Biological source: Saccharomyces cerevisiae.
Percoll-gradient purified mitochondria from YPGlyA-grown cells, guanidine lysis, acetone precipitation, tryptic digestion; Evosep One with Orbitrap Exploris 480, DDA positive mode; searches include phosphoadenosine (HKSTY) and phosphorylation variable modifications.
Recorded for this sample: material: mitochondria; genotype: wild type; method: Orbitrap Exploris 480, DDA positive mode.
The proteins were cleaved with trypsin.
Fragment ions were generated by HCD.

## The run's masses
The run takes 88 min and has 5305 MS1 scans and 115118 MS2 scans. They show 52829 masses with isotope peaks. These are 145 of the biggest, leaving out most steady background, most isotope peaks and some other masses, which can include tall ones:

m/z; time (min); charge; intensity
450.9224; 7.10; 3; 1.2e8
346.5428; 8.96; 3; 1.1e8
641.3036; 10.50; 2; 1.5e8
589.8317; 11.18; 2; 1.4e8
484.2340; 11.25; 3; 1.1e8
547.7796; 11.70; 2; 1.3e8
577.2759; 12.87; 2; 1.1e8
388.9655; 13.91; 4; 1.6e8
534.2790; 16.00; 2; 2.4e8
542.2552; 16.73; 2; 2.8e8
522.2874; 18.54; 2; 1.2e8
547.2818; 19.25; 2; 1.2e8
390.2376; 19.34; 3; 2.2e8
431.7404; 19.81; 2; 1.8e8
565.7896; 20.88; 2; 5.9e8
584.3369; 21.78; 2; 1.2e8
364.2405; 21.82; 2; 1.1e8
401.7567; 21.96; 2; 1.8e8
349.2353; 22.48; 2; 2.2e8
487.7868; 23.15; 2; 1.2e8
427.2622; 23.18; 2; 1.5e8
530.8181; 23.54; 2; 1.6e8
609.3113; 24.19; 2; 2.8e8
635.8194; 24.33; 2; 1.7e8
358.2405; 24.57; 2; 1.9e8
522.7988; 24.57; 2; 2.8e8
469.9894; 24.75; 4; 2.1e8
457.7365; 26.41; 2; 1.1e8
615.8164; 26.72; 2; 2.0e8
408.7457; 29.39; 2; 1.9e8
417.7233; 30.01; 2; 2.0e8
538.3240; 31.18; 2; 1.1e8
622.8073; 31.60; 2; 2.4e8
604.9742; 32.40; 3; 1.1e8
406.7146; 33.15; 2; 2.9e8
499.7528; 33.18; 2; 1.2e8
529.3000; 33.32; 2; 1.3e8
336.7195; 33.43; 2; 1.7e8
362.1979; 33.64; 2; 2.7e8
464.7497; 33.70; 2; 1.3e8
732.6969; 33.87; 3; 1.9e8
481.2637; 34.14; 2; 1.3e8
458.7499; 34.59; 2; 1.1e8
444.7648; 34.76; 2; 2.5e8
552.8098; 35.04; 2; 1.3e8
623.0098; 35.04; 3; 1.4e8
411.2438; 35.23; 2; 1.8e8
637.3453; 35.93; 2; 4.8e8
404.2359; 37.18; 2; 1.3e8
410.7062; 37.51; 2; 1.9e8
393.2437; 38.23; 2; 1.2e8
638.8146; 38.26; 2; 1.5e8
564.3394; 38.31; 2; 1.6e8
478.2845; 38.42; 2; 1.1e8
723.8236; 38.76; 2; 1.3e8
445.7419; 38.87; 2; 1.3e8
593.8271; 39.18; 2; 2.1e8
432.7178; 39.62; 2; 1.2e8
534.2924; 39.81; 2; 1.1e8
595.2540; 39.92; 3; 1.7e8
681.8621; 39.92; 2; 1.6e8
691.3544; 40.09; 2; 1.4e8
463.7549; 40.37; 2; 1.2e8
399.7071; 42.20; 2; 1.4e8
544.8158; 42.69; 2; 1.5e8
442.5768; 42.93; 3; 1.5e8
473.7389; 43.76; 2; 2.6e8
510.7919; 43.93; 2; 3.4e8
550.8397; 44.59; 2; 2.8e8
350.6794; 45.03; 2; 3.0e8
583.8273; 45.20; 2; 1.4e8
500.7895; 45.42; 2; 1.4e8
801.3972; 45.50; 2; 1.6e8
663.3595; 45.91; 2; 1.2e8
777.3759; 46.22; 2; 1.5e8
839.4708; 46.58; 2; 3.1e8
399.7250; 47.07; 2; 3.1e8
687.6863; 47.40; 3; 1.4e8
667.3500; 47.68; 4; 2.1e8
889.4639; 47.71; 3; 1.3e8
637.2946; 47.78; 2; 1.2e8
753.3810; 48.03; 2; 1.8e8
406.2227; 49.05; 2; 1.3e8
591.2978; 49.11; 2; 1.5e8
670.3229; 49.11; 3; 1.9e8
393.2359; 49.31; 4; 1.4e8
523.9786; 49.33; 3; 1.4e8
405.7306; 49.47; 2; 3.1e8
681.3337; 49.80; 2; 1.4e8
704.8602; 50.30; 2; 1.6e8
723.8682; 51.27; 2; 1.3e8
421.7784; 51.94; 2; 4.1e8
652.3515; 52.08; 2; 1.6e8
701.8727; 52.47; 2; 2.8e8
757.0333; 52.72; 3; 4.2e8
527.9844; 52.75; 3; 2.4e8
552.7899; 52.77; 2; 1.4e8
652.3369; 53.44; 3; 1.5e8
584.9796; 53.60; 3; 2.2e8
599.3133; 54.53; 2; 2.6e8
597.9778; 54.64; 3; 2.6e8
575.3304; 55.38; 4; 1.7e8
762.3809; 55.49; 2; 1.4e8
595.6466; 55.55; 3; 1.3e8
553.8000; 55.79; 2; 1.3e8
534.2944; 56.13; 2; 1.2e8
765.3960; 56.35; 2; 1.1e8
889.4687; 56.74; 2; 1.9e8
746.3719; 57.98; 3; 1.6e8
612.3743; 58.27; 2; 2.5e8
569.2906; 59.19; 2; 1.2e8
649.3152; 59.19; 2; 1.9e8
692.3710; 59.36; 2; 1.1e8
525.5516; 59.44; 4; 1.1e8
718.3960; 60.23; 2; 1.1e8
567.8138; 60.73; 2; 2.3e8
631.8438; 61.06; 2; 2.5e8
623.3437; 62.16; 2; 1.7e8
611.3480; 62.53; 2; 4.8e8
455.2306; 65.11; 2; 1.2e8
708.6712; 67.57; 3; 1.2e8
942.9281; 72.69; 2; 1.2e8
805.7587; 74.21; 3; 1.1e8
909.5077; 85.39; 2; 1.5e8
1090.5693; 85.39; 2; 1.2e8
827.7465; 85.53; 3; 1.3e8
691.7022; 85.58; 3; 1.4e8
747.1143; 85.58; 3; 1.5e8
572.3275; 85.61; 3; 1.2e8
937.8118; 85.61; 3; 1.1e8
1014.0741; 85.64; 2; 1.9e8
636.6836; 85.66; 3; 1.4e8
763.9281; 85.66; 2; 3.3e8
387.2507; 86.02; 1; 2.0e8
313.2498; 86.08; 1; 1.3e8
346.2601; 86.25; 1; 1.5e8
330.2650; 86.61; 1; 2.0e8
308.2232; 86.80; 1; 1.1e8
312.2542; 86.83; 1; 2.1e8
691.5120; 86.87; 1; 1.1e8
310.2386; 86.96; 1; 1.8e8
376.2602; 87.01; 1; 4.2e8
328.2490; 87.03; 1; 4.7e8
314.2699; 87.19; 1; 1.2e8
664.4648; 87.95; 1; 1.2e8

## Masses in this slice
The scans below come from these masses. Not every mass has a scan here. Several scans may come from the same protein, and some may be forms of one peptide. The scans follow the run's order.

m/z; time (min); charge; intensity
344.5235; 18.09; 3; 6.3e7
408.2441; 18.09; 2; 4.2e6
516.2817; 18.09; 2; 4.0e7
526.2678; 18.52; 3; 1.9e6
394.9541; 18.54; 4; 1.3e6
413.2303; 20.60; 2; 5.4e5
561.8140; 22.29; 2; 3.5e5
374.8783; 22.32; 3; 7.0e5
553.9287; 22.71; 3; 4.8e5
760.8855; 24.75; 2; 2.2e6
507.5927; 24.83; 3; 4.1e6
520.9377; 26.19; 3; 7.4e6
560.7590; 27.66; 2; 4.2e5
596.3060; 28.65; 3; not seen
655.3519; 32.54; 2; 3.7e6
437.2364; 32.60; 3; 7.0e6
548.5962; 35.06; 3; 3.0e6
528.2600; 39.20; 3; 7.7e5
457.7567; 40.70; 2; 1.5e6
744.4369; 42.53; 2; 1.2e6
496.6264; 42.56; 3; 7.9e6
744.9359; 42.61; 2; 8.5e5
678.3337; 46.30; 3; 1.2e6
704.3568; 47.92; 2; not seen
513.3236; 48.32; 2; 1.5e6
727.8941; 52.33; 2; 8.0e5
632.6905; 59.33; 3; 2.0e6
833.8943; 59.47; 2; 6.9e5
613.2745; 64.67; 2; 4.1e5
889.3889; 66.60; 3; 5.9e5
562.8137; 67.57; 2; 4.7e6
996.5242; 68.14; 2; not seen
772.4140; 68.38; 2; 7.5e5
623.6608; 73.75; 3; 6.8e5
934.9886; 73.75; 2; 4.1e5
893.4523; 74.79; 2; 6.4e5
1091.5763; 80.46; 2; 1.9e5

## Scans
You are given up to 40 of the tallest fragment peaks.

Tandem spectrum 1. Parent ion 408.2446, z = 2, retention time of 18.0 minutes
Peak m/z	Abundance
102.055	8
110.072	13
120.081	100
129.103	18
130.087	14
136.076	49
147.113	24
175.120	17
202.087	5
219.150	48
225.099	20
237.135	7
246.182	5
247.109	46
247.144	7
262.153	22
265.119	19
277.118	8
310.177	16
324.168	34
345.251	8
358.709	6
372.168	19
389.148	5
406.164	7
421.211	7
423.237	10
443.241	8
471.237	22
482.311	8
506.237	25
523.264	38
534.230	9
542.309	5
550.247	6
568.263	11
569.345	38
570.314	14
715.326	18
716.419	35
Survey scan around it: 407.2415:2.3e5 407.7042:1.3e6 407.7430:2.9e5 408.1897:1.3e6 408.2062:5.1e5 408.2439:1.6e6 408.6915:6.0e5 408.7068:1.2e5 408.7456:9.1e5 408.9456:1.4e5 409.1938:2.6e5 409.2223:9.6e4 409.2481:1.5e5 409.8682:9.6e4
Fragment annotation:
110.072	imm H
120.081	imm F
129.103	y1-H2O
130.087	y1-NH3
147.113	y1
219.150	a2
225.099	internal SH
237.135	internal HV
246.182	y2
247.144	b2
324.168	internal SHV
345.251	y3
358.709	y6++
372.168	internal FSH
423.237	internal SHVV
443.241	a4
471.237	b4
482.311	y4
569.345	y5
716.419	y6
Ranked matches: {"VFSHVVK": "99%"}

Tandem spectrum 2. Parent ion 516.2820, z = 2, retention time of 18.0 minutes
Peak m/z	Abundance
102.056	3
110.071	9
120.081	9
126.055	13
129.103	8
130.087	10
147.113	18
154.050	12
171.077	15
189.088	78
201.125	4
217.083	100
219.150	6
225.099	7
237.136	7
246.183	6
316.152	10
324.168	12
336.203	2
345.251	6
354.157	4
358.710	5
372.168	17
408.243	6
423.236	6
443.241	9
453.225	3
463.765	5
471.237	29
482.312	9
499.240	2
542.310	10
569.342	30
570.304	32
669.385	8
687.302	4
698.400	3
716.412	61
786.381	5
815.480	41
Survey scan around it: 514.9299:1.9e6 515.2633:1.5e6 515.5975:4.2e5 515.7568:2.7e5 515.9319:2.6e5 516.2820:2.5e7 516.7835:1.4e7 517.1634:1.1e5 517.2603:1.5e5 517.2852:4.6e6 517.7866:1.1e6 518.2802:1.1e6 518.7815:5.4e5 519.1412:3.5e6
Relative to scan 1, this peptide measures about 216.07 Da heavier. The two peak together, so the shorter may have broken off the longer in the ion source. The peaks in common include scan 1's y1, y2, y3, y4, y5, y6 and y6++.
Fragment annotation:
102.056	imm E
110.071	imm H
120.081	imm F
129.103	y1-H2O
130.087	y1-NH3
147.113	y1
189.088	a2
217.083	b2
225.099	internal SH
237.136	internal HV
246.183	y2
316.152	b3
324.168	internal SHV
336.203	internal HVV
345.251	y3
354.157	internal FSH-H2O
358.710	y6++
372.168	internal FSH
408.243	y7++
423.236	internal SHVV
463.765	y8-H2O++
471.237	internal VFSH
482.312	y4
569.342	y5
698.400	y6-H2O
716.412	y6
786.381	b7
815.480	y7
Ranked matches: {"SEVFSHVVK": "99%"}

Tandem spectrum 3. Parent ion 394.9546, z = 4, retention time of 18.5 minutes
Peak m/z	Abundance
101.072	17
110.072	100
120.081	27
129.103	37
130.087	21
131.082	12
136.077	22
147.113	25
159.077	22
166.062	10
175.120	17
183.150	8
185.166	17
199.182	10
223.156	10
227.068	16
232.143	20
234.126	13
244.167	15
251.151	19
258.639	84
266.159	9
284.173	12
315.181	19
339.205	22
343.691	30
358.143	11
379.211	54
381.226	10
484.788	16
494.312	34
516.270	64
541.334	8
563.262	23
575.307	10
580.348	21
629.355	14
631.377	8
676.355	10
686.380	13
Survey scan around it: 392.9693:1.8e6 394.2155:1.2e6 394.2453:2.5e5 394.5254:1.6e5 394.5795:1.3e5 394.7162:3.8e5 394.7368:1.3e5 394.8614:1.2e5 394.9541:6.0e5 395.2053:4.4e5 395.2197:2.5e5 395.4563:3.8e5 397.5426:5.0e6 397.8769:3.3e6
Fragment annotation:
101.072	a1
110.072	imm H
129.103	y1-H2O
130.087	y1-NH3
147.113	y1
227.068	b2-NH3
266.159	y2-H2O
284.173	y2
494.312	y4
631.377	y5
Ranked matches: {"QDGGTNLM[Oxidation]LHPLHK": "90%"}

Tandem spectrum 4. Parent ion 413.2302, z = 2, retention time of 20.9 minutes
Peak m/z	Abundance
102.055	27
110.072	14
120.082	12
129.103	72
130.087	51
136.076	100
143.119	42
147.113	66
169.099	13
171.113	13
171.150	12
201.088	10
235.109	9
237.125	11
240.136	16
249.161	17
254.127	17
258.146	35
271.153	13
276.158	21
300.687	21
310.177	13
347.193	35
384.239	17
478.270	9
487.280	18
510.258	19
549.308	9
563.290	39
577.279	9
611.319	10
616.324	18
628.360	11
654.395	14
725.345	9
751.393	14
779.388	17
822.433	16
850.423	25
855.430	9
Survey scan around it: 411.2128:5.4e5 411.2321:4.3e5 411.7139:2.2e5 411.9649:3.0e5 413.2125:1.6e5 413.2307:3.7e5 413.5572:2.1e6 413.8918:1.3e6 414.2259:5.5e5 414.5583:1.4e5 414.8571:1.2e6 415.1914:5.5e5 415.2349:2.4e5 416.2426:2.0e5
Fragment annotation: -
Ranked matches: no reliable match

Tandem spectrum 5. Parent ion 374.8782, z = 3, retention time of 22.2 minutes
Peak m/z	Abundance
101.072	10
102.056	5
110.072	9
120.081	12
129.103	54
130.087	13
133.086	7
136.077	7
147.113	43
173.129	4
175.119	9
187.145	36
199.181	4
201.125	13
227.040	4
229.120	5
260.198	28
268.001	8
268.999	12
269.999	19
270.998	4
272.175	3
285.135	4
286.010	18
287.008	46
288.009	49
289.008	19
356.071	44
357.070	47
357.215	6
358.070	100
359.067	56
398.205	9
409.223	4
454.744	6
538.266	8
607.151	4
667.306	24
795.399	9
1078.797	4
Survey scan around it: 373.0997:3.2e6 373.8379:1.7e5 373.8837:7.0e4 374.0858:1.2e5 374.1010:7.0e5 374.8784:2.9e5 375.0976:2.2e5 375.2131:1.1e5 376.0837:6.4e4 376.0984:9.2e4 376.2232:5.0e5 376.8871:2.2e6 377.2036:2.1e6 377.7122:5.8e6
Fragment annotation:
102.056	imm E
120.081	imm F
175.119	y1
187.145	a2
398.205	y6++
409.223	y3
454.744	y7++
538.266	y4
667.306	y5
795.399	y6
Ranked matches: {"TILKEESFR": "99%"}

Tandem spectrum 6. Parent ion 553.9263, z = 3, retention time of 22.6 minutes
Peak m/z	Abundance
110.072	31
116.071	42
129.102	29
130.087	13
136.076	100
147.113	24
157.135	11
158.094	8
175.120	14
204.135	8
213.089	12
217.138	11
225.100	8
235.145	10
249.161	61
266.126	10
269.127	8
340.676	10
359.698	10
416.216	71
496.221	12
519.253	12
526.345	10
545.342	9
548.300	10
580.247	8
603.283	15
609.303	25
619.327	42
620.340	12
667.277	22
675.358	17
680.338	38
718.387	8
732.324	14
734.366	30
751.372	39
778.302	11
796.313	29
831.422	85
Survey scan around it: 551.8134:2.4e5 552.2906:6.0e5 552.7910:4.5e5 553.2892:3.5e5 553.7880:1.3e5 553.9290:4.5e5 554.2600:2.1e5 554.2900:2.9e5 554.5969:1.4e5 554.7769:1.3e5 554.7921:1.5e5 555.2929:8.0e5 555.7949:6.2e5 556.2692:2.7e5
Fragment annotation:
110.072	imm H
129.102	y1-H2O
130.087	y1-NH3
147.113	y1
204.135	y2
266.126	b2
340.676	b6++
496.221	b4
580.247	y5
609.303	b5
667.277	y6
680.338	b6
732.324	y7-CH4SO
751.372	b7
778.302	y7-H2O
796.313	y7
Ranked matches: {"HQETLAAIESM[Oxidation]DNGK": "99%"}

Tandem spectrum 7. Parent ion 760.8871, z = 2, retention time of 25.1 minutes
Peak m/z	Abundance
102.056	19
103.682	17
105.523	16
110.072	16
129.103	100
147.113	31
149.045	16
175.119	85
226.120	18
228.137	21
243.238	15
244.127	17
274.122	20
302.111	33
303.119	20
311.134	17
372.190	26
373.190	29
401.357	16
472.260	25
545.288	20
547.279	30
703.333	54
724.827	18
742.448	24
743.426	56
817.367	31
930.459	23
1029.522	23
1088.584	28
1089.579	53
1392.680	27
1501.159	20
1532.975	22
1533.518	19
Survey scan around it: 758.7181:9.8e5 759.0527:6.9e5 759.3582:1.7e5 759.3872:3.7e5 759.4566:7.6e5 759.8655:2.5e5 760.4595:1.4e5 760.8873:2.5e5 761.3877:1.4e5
Fragment annotation:
102.056	imm E
129.103	y1-H2O
147.113	y1
703.333	y6
817.367	y7
930.459	y8
1029.522	y9
1392.680	y12
Ranked matches: {"KTFDVINPSNEEK": "99%"}

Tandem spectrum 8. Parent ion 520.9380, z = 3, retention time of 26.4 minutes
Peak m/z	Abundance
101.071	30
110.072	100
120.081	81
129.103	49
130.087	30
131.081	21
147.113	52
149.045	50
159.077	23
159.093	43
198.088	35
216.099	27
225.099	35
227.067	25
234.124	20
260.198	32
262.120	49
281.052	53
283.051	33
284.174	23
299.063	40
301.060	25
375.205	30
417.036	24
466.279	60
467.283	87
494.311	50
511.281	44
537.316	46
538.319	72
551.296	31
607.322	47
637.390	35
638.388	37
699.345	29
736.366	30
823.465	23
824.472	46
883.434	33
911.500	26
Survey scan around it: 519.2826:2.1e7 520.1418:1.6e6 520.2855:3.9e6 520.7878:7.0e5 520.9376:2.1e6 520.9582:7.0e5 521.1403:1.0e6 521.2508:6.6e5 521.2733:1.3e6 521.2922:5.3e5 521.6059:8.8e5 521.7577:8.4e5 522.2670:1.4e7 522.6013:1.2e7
Against scan 3, this peptide measures about 16.00 Da lighter. Recurring here: that scan's y1, y2 and y4.
Fragment annotation:
101.071	a1
110.072	imm H
129.103	y1-H2O
130.087	y1-NH3
147.113	y1
216.099	a2
227.067	b2-NH3
284.174	y2
494.311	y4
699.345	b13-NH3++
Ranked matches: {"QDGGTNLMLHPLHK": "60%"}

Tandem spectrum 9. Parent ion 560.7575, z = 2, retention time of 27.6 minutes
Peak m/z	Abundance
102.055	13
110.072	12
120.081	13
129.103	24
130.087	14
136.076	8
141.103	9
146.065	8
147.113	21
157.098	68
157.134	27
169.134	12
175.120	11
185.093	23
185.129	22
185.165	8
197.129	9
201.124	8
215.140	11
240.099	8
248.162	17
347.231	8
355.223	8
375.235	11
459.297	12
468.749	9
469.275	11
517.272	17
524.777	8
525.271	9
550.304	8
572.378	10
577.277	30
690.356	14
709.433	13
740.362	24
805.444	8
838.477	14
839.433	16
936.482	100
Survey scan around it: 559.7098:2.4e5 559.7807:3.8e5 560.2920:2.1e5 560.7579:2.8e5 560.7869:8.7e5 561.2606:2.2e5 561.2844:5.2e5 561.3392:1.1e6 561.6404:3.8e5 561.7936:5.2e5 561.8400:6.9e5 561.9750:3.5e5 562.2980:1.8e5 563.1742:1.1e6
Fragment annotation:
102.055	imm E
146.065	a1
175.120	y1
577.277	y5
690.356	y6
Ranked matches: {"[Acetyl]-MEQINSNSR": "90%"}

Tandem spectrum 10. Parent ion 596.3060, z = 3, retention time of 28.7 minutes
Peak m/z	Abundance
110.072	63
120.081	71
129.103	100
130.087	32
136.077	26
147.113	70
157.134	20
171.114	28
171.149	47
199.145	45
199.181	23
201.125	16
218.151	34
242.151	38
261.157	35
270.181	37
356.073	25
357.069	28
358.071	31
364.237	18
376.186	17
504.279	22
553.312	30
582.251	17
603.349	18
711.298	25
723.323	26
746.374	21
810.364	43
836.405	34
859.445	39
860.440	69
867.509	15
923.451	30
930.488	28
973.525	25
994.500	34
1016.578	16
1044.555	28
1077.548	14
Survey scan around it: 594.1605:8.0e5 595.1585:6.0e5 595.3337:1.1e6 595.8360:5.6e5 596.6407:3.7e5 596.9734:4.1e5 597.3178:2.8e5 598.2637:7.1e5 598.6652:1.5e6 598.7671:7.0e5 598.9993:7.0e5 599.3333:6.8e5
Fragment annotation:
110.072	imm H
120.081	imm F
129.103	y1-H2O
130.087	y1-NH3
147.113	y1
199.181	a2
261.157	y2
364.237	b3
376.186	y3
504.279	y4
603.349	y5
923.451	b8
Ranked matches: {"LLHESIDDNFVKDNK": "99%"}

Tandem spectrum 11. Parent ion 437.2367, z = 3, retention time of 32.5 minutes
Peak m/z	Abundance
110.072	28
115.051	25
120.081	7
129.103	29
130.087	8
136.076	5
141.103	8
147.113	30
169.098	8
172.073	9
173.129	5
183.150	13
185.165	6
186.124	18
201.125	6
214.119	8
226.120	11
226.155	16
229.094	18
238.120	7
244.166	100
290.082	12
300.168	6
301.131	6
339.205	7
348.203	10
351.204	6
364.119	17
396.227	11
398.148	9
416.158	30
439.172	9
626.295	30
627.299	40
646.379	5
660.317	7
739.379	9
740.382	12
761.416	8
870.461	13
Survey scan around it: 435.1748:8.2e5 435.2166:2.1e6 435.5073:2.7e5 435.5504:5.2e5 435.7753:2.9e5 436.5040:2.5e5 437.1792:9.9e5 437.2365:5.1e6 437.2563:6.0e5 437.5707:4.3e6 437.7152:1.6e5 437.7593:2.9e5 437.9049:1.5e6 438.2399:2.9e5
Fragment annotation:
110.072	imm H
115.051	b2
129.103	y1-H2O
130.087	y1-NH3
136.076	imm Y
147.113	y1
226.155	y2-H2O
229.094	b3
244.166	y2
348.203	internal PIH
416.158	internal HYD
626.295	internal PIHYD
Ranked matches: {"GGNVLPIHYDPK": "90%"}

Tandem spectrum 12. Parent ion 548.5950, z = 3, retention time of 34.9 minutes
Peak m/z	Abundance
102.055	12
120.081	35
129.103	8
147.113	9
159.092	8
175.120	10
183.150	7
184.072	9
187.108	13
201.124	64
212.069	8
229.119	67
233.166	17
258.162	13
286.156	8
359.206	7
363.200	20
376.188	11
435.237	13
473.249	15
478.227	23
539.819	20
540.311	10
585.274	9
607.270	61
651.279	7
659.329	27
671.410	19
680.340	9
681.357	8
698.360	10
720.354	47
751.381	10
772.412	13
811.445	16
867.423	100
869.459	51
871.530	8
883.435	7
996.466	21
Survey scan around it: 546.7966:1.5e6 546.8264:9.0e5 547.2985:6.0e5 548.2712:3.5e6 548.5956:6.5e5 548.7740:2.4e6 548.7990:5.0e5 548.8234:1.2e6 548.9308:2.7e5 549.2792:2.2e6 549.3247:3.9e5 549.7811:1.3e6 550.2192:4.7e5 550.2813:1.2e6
Relative to scan 6, the neutral mass is about 15.99 Da lighter. Recurring here: that scan's b6, b7 and y1. Moved by the same mass: that scan's y6 to 651.279.
Fragment annotation:
102.055	imm E
129.103	y1-H2O
147.113	y1
187.108	y2-NH3
376.188	b7++
651.279	y6
680.340	b6
751.381	b7
Ranked matches: {"HQETLAAIESMDNGK": "90%"}
Likely co-fragmented peptide: NNPLWNPSR, charge 2, m/z 549.28; its peaks: y1 175.120, y3 359.206, y4 473.249, y5 659.329, y6 772.412

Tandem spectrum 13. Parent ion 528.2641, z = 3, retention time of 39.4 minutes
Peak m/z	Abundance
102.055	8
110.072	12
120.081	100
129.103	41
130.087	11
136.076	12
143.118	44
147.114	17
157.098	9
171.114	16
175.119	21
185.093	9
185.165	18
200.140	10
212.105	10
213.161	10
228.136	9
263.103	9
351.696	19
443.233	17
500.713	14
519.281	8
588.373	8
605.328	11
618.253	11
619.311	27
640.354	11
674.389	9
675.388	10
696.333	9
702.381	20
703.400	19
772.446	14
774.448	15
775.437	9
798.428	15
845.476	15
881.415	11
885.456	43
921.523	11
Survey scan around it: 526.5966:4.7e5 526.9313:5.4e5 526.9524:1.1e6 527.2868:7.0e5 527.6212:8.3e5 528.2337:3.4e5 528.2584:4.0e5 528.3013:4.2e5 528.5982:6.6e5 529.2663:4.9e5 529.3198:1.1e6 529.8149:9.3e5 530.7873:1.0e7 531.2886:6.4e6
Fragment annotation:
120.081	imm F
129.103	y1-H2O
130.087	y1-NH3
147.114	y1
351.696	y6++
605.328	y5
619.311	b5
702.381	y6
881.415	b7
Ranked matches: {"KDLFDFDPNDKTK": "90%"}

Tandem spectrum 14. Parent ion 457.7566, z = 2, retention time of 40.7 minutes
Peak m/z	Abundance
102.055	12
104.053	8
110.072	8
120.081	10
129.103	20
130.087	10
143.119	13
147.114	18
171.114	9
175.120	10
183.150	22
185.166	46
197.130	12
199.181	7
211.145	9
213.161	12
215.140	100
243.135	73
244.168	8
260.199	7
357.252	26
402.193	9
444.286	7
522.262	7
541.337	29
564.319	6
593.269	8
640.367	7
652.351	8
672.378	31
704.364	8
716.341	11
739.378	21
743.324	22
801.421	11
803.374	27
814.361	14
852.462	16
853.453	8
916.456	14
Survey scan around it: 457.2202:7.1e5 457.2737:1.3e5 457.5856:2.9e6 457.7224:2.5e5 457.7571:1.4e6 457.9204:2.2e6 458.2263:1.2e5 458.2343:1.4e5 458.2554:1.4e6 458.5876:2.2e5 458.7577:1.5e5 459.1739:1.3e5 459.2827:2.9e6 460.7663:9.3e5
Fragment annotation:
102.055	imm E
104.053	imm M
129.103	y1-H2O
130.087	y1-NH3
147.114	y1
183.150	internal PL-CO
211.145	internal PL
215.140	a2
243.135	b2
260.199	y2
357.252	y3
444.286	y4
541.337	y5
672.378	y6
801.421	y7
Ranked matches: {"LEMPSPLK": "99%"}
Likely co-fragmented peptide: VLEILSGHDM[Oxidation]IK, charge 3, m/z 457.59; its peaks: b2 213.161, y4 522.262, y6 716.341, y7 803.374, y8 916.456

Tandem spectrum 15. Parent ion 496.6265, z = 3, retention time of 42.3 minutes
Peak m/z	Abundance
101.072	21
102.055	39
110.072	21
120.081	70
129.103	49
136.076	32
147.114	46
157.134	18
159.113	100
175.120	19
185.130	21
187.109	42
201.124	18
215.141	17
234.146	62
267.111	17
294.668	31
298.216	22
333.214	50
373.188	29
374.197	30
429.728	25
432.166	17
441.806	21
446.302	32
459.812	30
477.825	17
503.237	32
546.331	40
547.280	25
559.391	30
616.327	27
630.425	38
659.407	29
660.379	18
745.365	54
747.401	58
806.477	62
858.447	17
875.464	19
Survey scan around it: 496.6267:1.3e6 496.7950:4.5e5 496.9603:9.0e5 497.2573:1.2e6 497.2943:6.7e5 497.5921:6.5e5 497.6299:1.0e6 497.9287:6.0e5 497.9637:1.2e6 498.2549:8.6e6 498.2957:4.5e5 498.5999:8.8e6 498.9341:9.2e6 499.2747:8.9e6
Fragment annotation:
102.055	imm E
110.072	imm H
129.103	y1-H2O
147.114	y1
215.141	y4-NH3++
234.146	y2
298.216	internal LAL
333.214	y3
373.188	b6++
374.197	b3
429.728	b7++
446.302	y4
503.237	b4
559.391	y5
616.327	b5
630.425	y6
745.365	b6
858.447	b7
Ranked matches: {"VHHEIELALIVSK": "99%"}

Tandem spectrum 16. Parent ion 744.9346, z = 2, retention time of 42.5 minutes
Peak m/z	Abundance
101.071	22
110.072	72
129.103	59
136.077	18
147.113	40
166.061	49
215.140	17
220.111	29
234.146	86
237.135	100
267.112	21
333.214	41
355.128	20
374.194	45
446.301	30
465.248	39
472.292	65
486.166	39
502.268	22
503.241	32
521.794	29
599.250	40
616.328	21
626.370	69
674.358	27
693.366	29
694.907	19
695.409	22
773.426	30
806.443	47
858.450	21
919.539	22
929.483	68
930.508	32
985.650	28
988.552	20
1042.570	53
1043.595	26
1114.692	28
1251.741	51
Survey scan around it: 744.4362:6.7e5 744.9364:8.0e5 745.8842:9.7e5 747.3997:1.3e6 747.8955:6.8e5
Fragment annotation:
110.072	imm H
129.103	y1-H2O
147.113	y1
234.146	y2
237.135	b2
267.112	internal HE
333.214	y3
374.194	b3
446.301	y4
465.248	b8++
503.241	b4
521.794	b9++
616.328	b5
626.370	y11++
694.907	y12++
695.409	y12++ isotope
858.450	b7
929.483	b8
1042.570	b9
1114.692	y10
1251.741	y11
Ranked matches: {"VHHEIELALIVSK with an M+1 precursor": "99%"}

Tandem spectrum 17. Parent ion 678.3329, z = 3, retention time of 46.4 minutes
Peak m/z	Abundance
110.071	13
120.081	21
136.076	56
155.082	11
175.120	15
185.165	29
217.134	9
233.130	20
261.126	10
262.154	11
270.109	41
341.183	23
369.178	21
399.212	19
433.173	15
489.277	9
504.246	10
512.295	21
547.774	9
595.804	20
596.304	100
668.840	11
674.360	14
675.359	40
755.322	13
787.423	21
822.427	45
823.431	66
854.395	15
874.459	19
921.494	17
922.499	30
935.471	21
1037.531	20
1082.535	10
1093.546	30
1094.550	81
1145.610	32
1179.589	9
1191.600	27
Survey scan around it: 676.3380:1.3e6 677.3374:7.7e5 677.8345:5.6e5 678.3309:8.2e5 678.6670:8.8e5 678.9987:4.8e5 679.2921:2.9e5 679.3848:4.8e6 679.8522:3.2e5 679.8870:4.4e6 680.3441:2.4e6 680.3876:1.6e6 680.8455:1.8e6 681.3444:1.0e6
Fragment annotation:
110.071	imm H
120.081	imm F
175.120	y1
489.277	y5
674.360	y7
755.322	b6
854.395	b7
935.471	y10
1082.535	y11
1179.589	y12
Ranked matches: {"NNFHQNVPFGGFGQSGIGR": "90%"}

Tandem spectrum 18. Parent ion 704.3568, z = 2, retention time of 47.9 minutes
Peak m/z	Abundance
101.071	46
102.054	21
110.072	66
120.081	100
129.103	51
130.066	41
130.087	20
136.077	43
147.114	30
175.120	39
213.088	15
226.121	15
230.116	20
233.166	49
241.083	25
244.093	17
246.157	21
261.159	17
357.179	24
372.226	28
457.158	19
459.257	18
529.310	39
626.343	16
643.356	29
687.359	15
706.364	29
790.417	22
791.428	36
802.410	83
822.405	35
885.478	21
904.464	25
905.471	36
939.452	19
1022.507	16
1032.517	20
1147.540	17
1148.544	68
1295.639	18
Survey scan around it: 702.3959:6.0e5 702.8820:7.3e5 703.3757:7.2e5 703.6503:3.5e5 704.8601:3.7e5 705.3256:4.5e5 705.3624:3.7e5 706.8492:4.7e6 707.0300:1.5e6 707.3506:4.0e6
Fragment annotation:
101.071	imm Q
120.081	imm F
175.120	y1
233.166	a2
261.159	b2
529.310	y5
643.356	y6
790.417	y7
904.464	y8
1032.517	y9
1147.540	y10
Ranked matches: {"IFDQNFNPSGIR": "99%"}

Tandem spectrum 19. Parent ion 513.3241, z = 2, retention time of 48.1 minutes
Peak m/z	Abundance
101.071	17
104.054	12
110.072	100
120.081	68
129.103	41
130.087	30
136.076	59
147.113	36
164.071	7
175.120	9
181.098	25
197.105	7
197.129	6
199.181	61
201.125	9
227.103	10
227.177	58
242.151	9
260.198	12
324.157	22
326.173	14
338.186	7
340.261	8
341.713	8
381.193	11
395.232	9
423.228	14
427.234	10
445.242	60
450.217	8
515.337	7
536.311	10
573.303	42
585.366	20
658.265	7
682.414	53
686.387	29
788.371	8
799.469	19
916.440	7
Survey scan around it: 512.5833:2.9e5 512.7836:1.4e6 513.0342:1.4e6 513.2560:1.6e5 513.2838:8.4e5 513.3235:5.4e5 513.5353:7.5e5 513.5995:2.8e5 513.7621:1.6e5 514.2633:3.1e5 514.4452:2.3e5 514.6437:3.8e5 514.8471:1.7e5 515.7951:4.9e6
Fragment annotation:
129.103	y1-H2O
130.087	y1-NH3
147.113	y1
199.181	a2
227.177	b2
242.151	internal LGA
340.261	b3
427.234	y5-H2O
445.242	y5
573.303	y7
686.387	y8
799.469	y9
Ranked matches: {"LLLLGAPGSGK": "99%"}
Likely co-fragmented peptide: KDHMYLQLSHLPPEVLK, charge 4, m/z 512.78; its peaks: y2 260.198, b3 381.193, y5 585.366, y6 682.414, b7 916.440

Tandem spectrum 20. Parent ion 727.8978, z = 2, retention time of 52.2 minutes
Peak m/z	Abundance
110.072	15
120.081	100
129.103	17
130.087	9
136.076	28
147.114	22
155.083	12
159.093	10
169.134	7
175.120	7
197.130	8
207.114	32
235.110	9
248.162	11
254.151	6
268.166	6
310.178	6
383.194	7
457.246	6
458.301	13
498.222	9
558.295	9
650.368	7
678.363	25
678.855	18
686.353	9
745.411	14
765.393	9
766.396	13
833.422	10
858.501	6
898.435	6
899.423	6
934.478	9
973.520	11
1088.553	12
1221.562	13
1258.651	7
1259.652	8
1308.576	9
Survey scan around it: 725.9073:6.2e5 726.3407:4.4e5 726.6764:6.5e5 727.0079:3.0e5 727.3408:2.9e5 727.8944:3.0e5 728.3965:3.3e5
Fragment annotation:
129.103	y1-H2O
130.087	y1-NH3
147.114	y1
169.134	a2
197.130	b2
248.162	y2
254.151	b3
268.166	internal PGL
383.194	internal PGLD
458.301	y4
498.222	internal PGLDD
678.363	y13++
745.411	y7
858.501	y8
973.520	y9
1088.553	y10
1258.651	y12
1259.652	y12 isotope
Ranked matches: {"VPGLDDITGEPLTK": "90%"}

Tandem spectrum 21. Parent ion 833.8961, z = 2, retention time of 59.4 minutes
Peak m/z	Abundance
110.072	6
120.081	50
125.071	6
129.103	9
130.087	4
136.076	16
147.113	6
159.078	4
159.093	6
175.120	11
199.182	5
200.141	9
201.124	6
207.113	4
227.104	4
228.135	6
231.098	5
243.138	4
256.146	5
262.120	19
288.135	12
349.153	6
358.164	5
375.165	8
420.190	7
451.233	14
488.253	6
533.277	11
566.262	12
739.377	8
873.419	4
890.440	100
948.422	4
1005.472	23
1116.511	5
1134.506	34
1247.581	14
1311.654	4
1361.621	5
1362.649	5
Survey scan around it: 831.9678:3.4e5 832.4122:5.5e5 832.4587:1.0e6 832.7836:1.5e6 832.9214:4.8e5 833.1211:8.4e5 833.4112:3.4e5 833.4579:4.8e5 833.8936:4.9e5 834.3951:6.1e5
Fragment annotation:
120.081	imm F
159.078	b2
175.120	y1
200.141	internal NL-CO
228.135	internal NL
243.138	internal LE
262.120	internal FN
288.135	b3-H2O
349.153	internal SFN
358.164	internal LED
420.190	b4
451.233	y3
533.277	b5
566.262	y4
873.419	y7-NH3
890.440	y7
1005.472	y8
1116.511	y9-H2O
1134.506	y9
1247.581	y10
Ranked matches: {"ASFNLEDPNIDFER": "99%"}

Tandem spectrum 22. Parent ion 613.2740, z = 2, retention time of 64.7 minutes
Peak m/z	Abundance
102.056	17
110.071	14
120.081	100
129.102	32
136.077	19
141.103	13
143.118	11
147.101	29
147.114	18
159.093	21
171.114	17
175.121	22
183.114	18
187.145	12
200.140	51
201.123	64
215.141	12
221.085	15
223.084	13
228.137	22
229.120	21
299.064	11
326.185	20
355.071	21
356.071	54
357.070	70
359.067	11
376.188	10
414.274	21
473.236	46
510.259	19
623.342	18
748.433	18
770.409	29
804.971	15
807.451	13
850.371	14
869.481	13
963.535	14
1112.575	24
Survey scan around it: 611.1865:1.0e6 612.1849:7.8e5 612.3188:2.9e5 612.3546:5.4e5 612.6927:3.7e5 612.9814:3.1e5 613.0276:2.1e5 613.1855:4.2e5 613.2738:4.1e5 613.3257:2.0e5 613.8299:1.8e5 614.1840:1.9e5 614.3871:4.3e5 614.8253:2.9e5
Fragment annotation:
120.081	imm F
129.102	y1-H2O
147.114	y1
201.123	a2
229.120	b2
376.188	b3
473.236	y4
850.371	b7
Ranked matches: {"DLFDFDPNDK": "99%"}

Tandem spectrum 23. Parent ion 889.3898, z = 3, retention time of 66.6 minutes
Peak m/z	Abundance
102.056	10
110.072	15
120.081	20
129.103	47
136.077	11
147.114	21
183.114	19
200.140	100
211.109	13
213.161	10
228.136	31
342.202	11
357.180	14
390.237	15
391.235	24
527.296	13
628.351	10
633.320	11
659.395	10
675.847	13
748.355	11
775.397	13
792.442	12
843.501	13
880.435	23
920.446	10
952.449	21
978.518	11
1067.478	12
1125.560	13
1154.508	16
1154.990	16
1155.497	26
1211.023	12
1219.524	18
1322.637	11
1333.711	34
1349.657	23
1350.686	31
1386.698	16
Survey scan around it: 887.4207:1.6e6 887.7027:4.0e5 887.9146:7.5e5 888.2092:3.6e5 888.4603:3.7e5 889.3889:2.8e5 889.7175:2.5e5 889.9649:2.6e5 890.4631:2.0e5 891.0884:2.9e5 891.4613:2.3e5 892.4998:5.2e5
Fragment annotation:
102.056	imm E
110.072	imm H
120.081	imm F
129.103	y1-H2O
136.077	imm Y
147.114	y1
200.140	a2
211.109	b2-NH3
228.136	b2
357.180	b3
390.237	y4
633.320	y6
748.355	y7
952.449	y9
1067.478	y10
1154.508	y11
1154.990	y20++
1155.497	y20++ isotope
1219.524	y21++
Ranked matches: {"NLESFNDYYHDLSDGFDQDSGVK with an M+1 precursor": "90%"}

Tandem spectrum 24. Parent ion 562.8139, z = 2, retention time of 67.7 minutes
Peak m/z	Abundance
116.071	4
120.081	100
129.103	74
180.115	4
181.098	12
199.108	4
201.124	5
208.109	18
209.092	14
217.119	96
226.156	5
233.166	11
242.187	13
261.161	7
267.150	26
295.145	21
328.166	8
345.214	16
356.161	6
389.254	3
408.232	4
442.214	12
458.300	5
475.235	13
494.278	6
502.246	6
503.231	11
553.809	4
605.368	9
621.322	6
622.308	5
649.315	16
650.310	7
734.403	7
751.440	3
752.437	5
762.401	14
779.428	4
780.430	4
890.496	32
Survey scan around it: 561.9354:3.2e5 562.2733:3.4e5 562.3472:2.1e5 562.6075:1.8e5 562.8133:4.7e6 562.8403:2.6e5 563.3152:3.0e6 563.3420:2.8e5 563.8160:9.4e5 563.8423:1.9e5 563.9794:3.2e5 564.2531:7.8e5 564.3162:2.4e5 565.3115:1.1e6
Fragment annotation:
120.081	imm F
199.108	y2-H2O
208.109	b2-H2O
209.092	b2-NH3
217.119	y2
226.156	internal KP
233.166	internal FL-CO
242.187	internal LK
261.161	internal FL
267.150	internal FF-CO
295.145	internal FF
345.214	y3
356.161	b3-NH3
389.254	internal FLK
408.232	internal FFL
442.214	internal FFF
458.300	y4
494.278	b8-H2O++
502.246	b4-H2O
503.231	b4-NH3
553.809	precursor-H2O++
605.368	y5
649.315	b5-H2O
752.437	y6
762.401	b6-H2O
890.496	b7-H2O
Ranked matches: {"QPFFFLKPT": "99%"}

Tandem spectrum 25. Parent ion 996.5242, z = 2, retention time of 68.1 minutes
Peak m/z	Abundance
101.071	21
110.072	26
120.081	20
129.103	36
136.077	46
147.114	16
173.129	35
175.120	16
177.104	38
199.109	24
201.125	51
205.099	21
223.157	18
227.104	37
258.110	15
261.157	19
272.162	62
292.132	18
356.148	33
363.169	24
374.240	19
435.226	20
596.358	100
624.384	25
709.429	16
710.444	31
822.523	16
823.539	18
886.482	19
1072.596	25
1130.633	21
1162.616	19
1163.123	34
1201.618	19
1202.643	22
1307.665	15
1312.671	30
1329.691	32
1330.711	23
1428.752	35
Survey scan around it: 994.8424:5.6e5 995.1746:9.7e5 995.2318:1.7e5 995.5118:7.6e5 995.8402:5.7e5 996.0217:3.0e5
Fragment annotation:
101.071	imm Q
110.072	imm H
120.081	imm F
129.103	y1-H2O
136.077	imm Y
147.114	y1
173.129	a2
201.125	b2
258.110	internal QE
261.157	y2
272.162	b3
292.132	internal YQ
363.169	internal AYQ
374.240	y3
435.226	b4
624.384	y5
886.482	y7
1072.596	y9
1201.618	y10
1312.671	y11-NH3
1329.691	y11
1428.752	y12
Ranked matches: {"SIAYQVQESVFDHIINK with an M+1 precursor": "99%"}

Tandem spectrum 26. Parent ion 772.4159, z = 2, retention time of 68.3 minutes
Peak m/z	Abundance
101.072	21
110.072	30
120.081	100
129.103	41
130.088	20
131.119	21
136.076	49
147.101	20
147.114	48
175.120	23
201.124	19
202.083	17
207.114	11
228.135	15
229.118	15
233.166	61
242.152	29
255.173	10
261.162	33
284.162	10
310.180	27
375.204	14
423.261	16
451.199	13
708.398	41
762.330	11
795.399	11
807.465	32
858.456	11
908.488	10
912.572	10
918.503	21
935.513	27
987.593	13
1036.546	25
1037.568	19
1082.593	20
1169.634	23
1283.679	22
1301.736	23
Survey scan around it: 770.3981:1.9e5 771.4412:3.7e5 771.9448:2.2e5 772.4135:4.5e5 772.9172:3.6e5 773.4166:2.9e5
Fragment annotation:
101.072	imm Q
120.081	imm F
129.103	y1-H2O
130.088	y1-NH3
136.076	imm Y
147.114	y1
201.124	internal EV-CO
202.083	internal NS
228.135	internal QV
229.118	internal EV
233.166	a2
261.162	b2
310.180	y2
375.204	b3
423.261	y3
708.398	y6
807.465	y7
918.503	y8-NH3
935.513	y8
1082.593	y9
1169.634	y10
1283.679	y11
Ranked matches: {"LFNSFQVGEVLYK": "99%"}

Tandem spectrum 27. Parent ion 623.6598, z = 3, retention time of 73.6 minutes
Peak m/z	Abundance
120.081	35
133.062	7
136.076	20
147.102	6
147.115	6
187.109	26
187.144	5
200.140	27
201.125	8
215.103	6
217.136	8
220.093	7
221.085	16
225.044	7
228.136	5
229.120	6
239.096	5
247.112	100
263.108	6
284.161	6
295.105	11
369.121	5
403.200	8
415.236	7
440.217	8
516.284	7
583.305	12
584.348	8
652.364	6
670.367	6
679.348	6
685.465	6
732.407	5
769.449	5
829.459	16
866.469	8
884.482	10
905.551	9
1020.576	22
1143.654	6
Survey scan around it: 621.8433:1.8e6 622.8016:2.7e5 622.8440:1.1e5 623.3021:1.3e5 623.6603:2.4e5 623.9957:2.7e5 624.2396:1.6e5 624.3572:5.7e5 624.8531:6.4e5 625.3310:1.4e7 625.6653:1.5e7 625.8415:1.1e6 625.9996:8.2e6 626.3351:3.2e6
Fragment annotation:
120.081	imm F
136.076	imm Y
147.115	y1
187.109	a2
215.103	b2
284.161	a3
403.200	internal PFSA
415.236	y7++
516.284	internal PFSAI
679.348	internal PFSAIY
732.407	y6
829.459	y7
Ranked matches: {"DVPFSAIYFPTYAHLK": "90%"}

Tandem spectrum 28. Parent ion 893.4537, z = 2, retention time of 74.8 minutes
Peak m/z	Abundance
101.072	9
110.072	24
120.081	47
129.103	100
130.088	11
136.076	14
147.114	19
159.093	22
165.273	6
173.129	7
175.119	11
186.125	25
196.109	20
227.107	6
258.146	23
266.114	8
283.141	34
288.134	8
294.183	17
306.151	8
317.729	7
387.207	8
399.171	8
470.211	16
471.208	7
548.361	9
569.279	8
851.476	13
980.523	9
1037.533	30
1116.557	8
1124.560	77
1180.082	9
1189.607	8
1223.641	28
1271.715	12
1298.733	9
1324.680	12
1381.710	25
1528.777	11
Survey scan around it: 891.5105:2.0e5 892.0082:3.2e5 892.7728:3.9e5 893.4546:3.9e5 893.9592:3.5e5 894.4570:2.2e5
Fragment annotation:
120.081	imm F
175.119	y1
258.146	b3
387.207	b4-H2O
548.361	y4
851.476	y7
980.523	y8
1037.533	y9
1124.560	y10
1223.641	y11
1324.680	y12
1381.710	y13
1528.777	y14
Ranked matches: {"SGIFGTVSGETSDIIFR": "90%"}

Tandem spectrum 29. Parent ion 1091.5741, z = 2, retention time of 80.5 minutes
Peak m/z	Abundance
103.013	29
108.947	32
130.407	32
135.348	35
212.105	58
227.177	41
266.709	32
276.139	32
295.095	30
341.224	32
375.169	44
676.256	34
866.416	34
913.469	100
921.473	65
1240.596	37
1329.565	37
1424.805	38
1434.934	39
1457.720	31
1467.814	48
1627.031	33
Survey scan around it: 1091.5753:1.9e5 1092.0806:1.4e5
Fragment annotation:
227.177	b2
341.224	b3
375.169	internal PNY
913.469	y7
921.473	y15++
Ranked matches: {"ILNPNYLNDLVHQMELQK": "60%"}

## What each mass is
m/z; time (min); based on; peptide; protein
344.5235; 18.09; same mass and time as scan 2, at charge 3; SEVFSHVVK; ADH3
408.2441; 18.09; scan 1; VFSHVVK; ADH3
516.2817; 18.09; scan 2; SEVFSHVVK; ADH3
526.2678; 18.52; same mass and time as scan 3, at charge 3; QDGGTNLM[Oxidation]LHPLHK; FMP41
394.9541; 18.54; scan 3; QDGGTNLM[Oxidation]LHPLHK; FMP41
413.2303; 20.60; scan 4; not assigned; -
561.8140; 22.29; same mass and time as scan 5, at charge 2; TILKEESFR; AGC1
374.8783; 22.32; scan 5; TILKEESFR; AGC1
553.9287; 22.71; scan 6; HQETLAAIESM[Oxidation]DNGK; ALD5
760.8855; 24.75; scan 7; KTFDVINPSNEEK; ALD5
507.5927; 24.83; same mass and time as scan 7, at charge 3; KTFDVINPSNEEK; ALD5
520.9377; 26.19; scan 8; QDGGTNLMLHPLHK (uncertain); FMP41, if the peptide is right
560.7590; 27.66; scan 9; [Acetyl]-MEQINSNSR; AGC1
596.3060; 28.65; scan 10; LLHESIDDNFVKDNK; AGC1
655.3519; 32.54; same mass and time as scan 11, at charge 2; GGNVLPIHYDPK; YBR255C-A
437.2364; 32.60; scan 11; GGNVLPIHYDPK; YBR255C-A
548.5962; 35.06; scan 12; HQETLAAIESMDNGK; ALD5
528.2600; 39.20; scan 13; KDLFDFDPNDKTK; AGC1
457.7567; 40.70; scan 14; LEMPSPLK; QRI7
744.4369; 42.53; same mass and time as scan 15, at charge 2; VHHEIELALIVSK; FMP41
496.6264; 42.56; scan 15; VHHEIELALIVSK; FMP41
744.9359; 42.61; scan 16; VHHEIELALIVSK with an M+1 precursor; FMP41
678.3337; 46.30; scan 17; NNFHQNVPFGGFGQSGIGR; ALD5
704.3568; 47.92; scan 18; IFDQNFNPSGIR; RSM27
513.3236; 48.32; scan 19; LLLLGAPGSGK; ADK2
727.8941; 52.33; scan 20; VPGLDDITGEPLTK; ADK2
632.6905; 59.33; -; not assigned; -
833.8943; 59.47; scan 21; ASFNLEDPNIDFER; TIM11
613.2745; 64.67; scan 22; DLFDFDPNDK; AGC1
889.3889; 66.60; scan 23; NLESFNDYYHDLSDGFDQDSGVK with an M+1 precursor; AGC1
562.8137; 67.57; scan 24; QPFFFLKPT; FMP41
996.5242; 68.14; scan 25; SIAYQVQESVFDHIINK with an M+1 precursor; QRI7
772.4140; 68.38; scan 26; LFNSFQVGEVLYK; SEN2
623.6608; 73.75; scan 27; DVPFSAIYFPTYAHLK; AGC1
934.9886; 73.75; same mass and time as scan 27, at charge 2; DVPFSAIYFPTYAHLK; AGC1
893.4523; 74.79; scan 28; SGIFGTVSGETSDIIFR; ADK2
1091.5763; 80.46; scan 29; ILNPNYLNDLVHQMELQK (uncertain); AGC1, if the peptide is right

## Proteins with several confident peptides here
- Scans 1 and 2: 2 peptides of Alcohol dehydrogenase 3, mitochondrial (ADH3, P07246). These scans cover residues 306-314 of its 375 residues.
- Scans 3, 15, 16 and 24: 3 peptides of Oxaloacetate tautomerase FMP41, mitochondrial (FMP41, P53889). These scans cover residues 33-41, 84-96 and 182-195 of its 259 residues. Scan 8 may belong here too.
- Scans 5, 9, 10, 13, 22, 23 and 27: 7 peptides of Mitochondrial aspartate-glutamate transporter AGC1 (AGC1, Q12482). These scans cover residues 1-9, 200-214, 438-460, 693-721 and 775-783 of its 902 residues. Scan 29 may belong here too.
- Scans 6, 7, 12 and 17: 3 peptides of Aldehyde dehydrogenase 5, mitochondrial (ALD5, P40047). These scans cover residues 59-71, 120-134 and 477-495 of its 520 residues.
- Scans 14 and 25: 2 peptides of tRNA N6-adenosine threonylcarbamoyltransferase, mitochondrial (QRI7, P43122). These scans cover residues 237-244 and 286-302 of its 407 residues.
- Scans 19, 20 and 28: 3 peptides of GTP:AMP phosphotransferase, mitochondrial (ADK2, P26364). These scans cover residues 17-27, 164-177 and 207-223 of its 225 residues.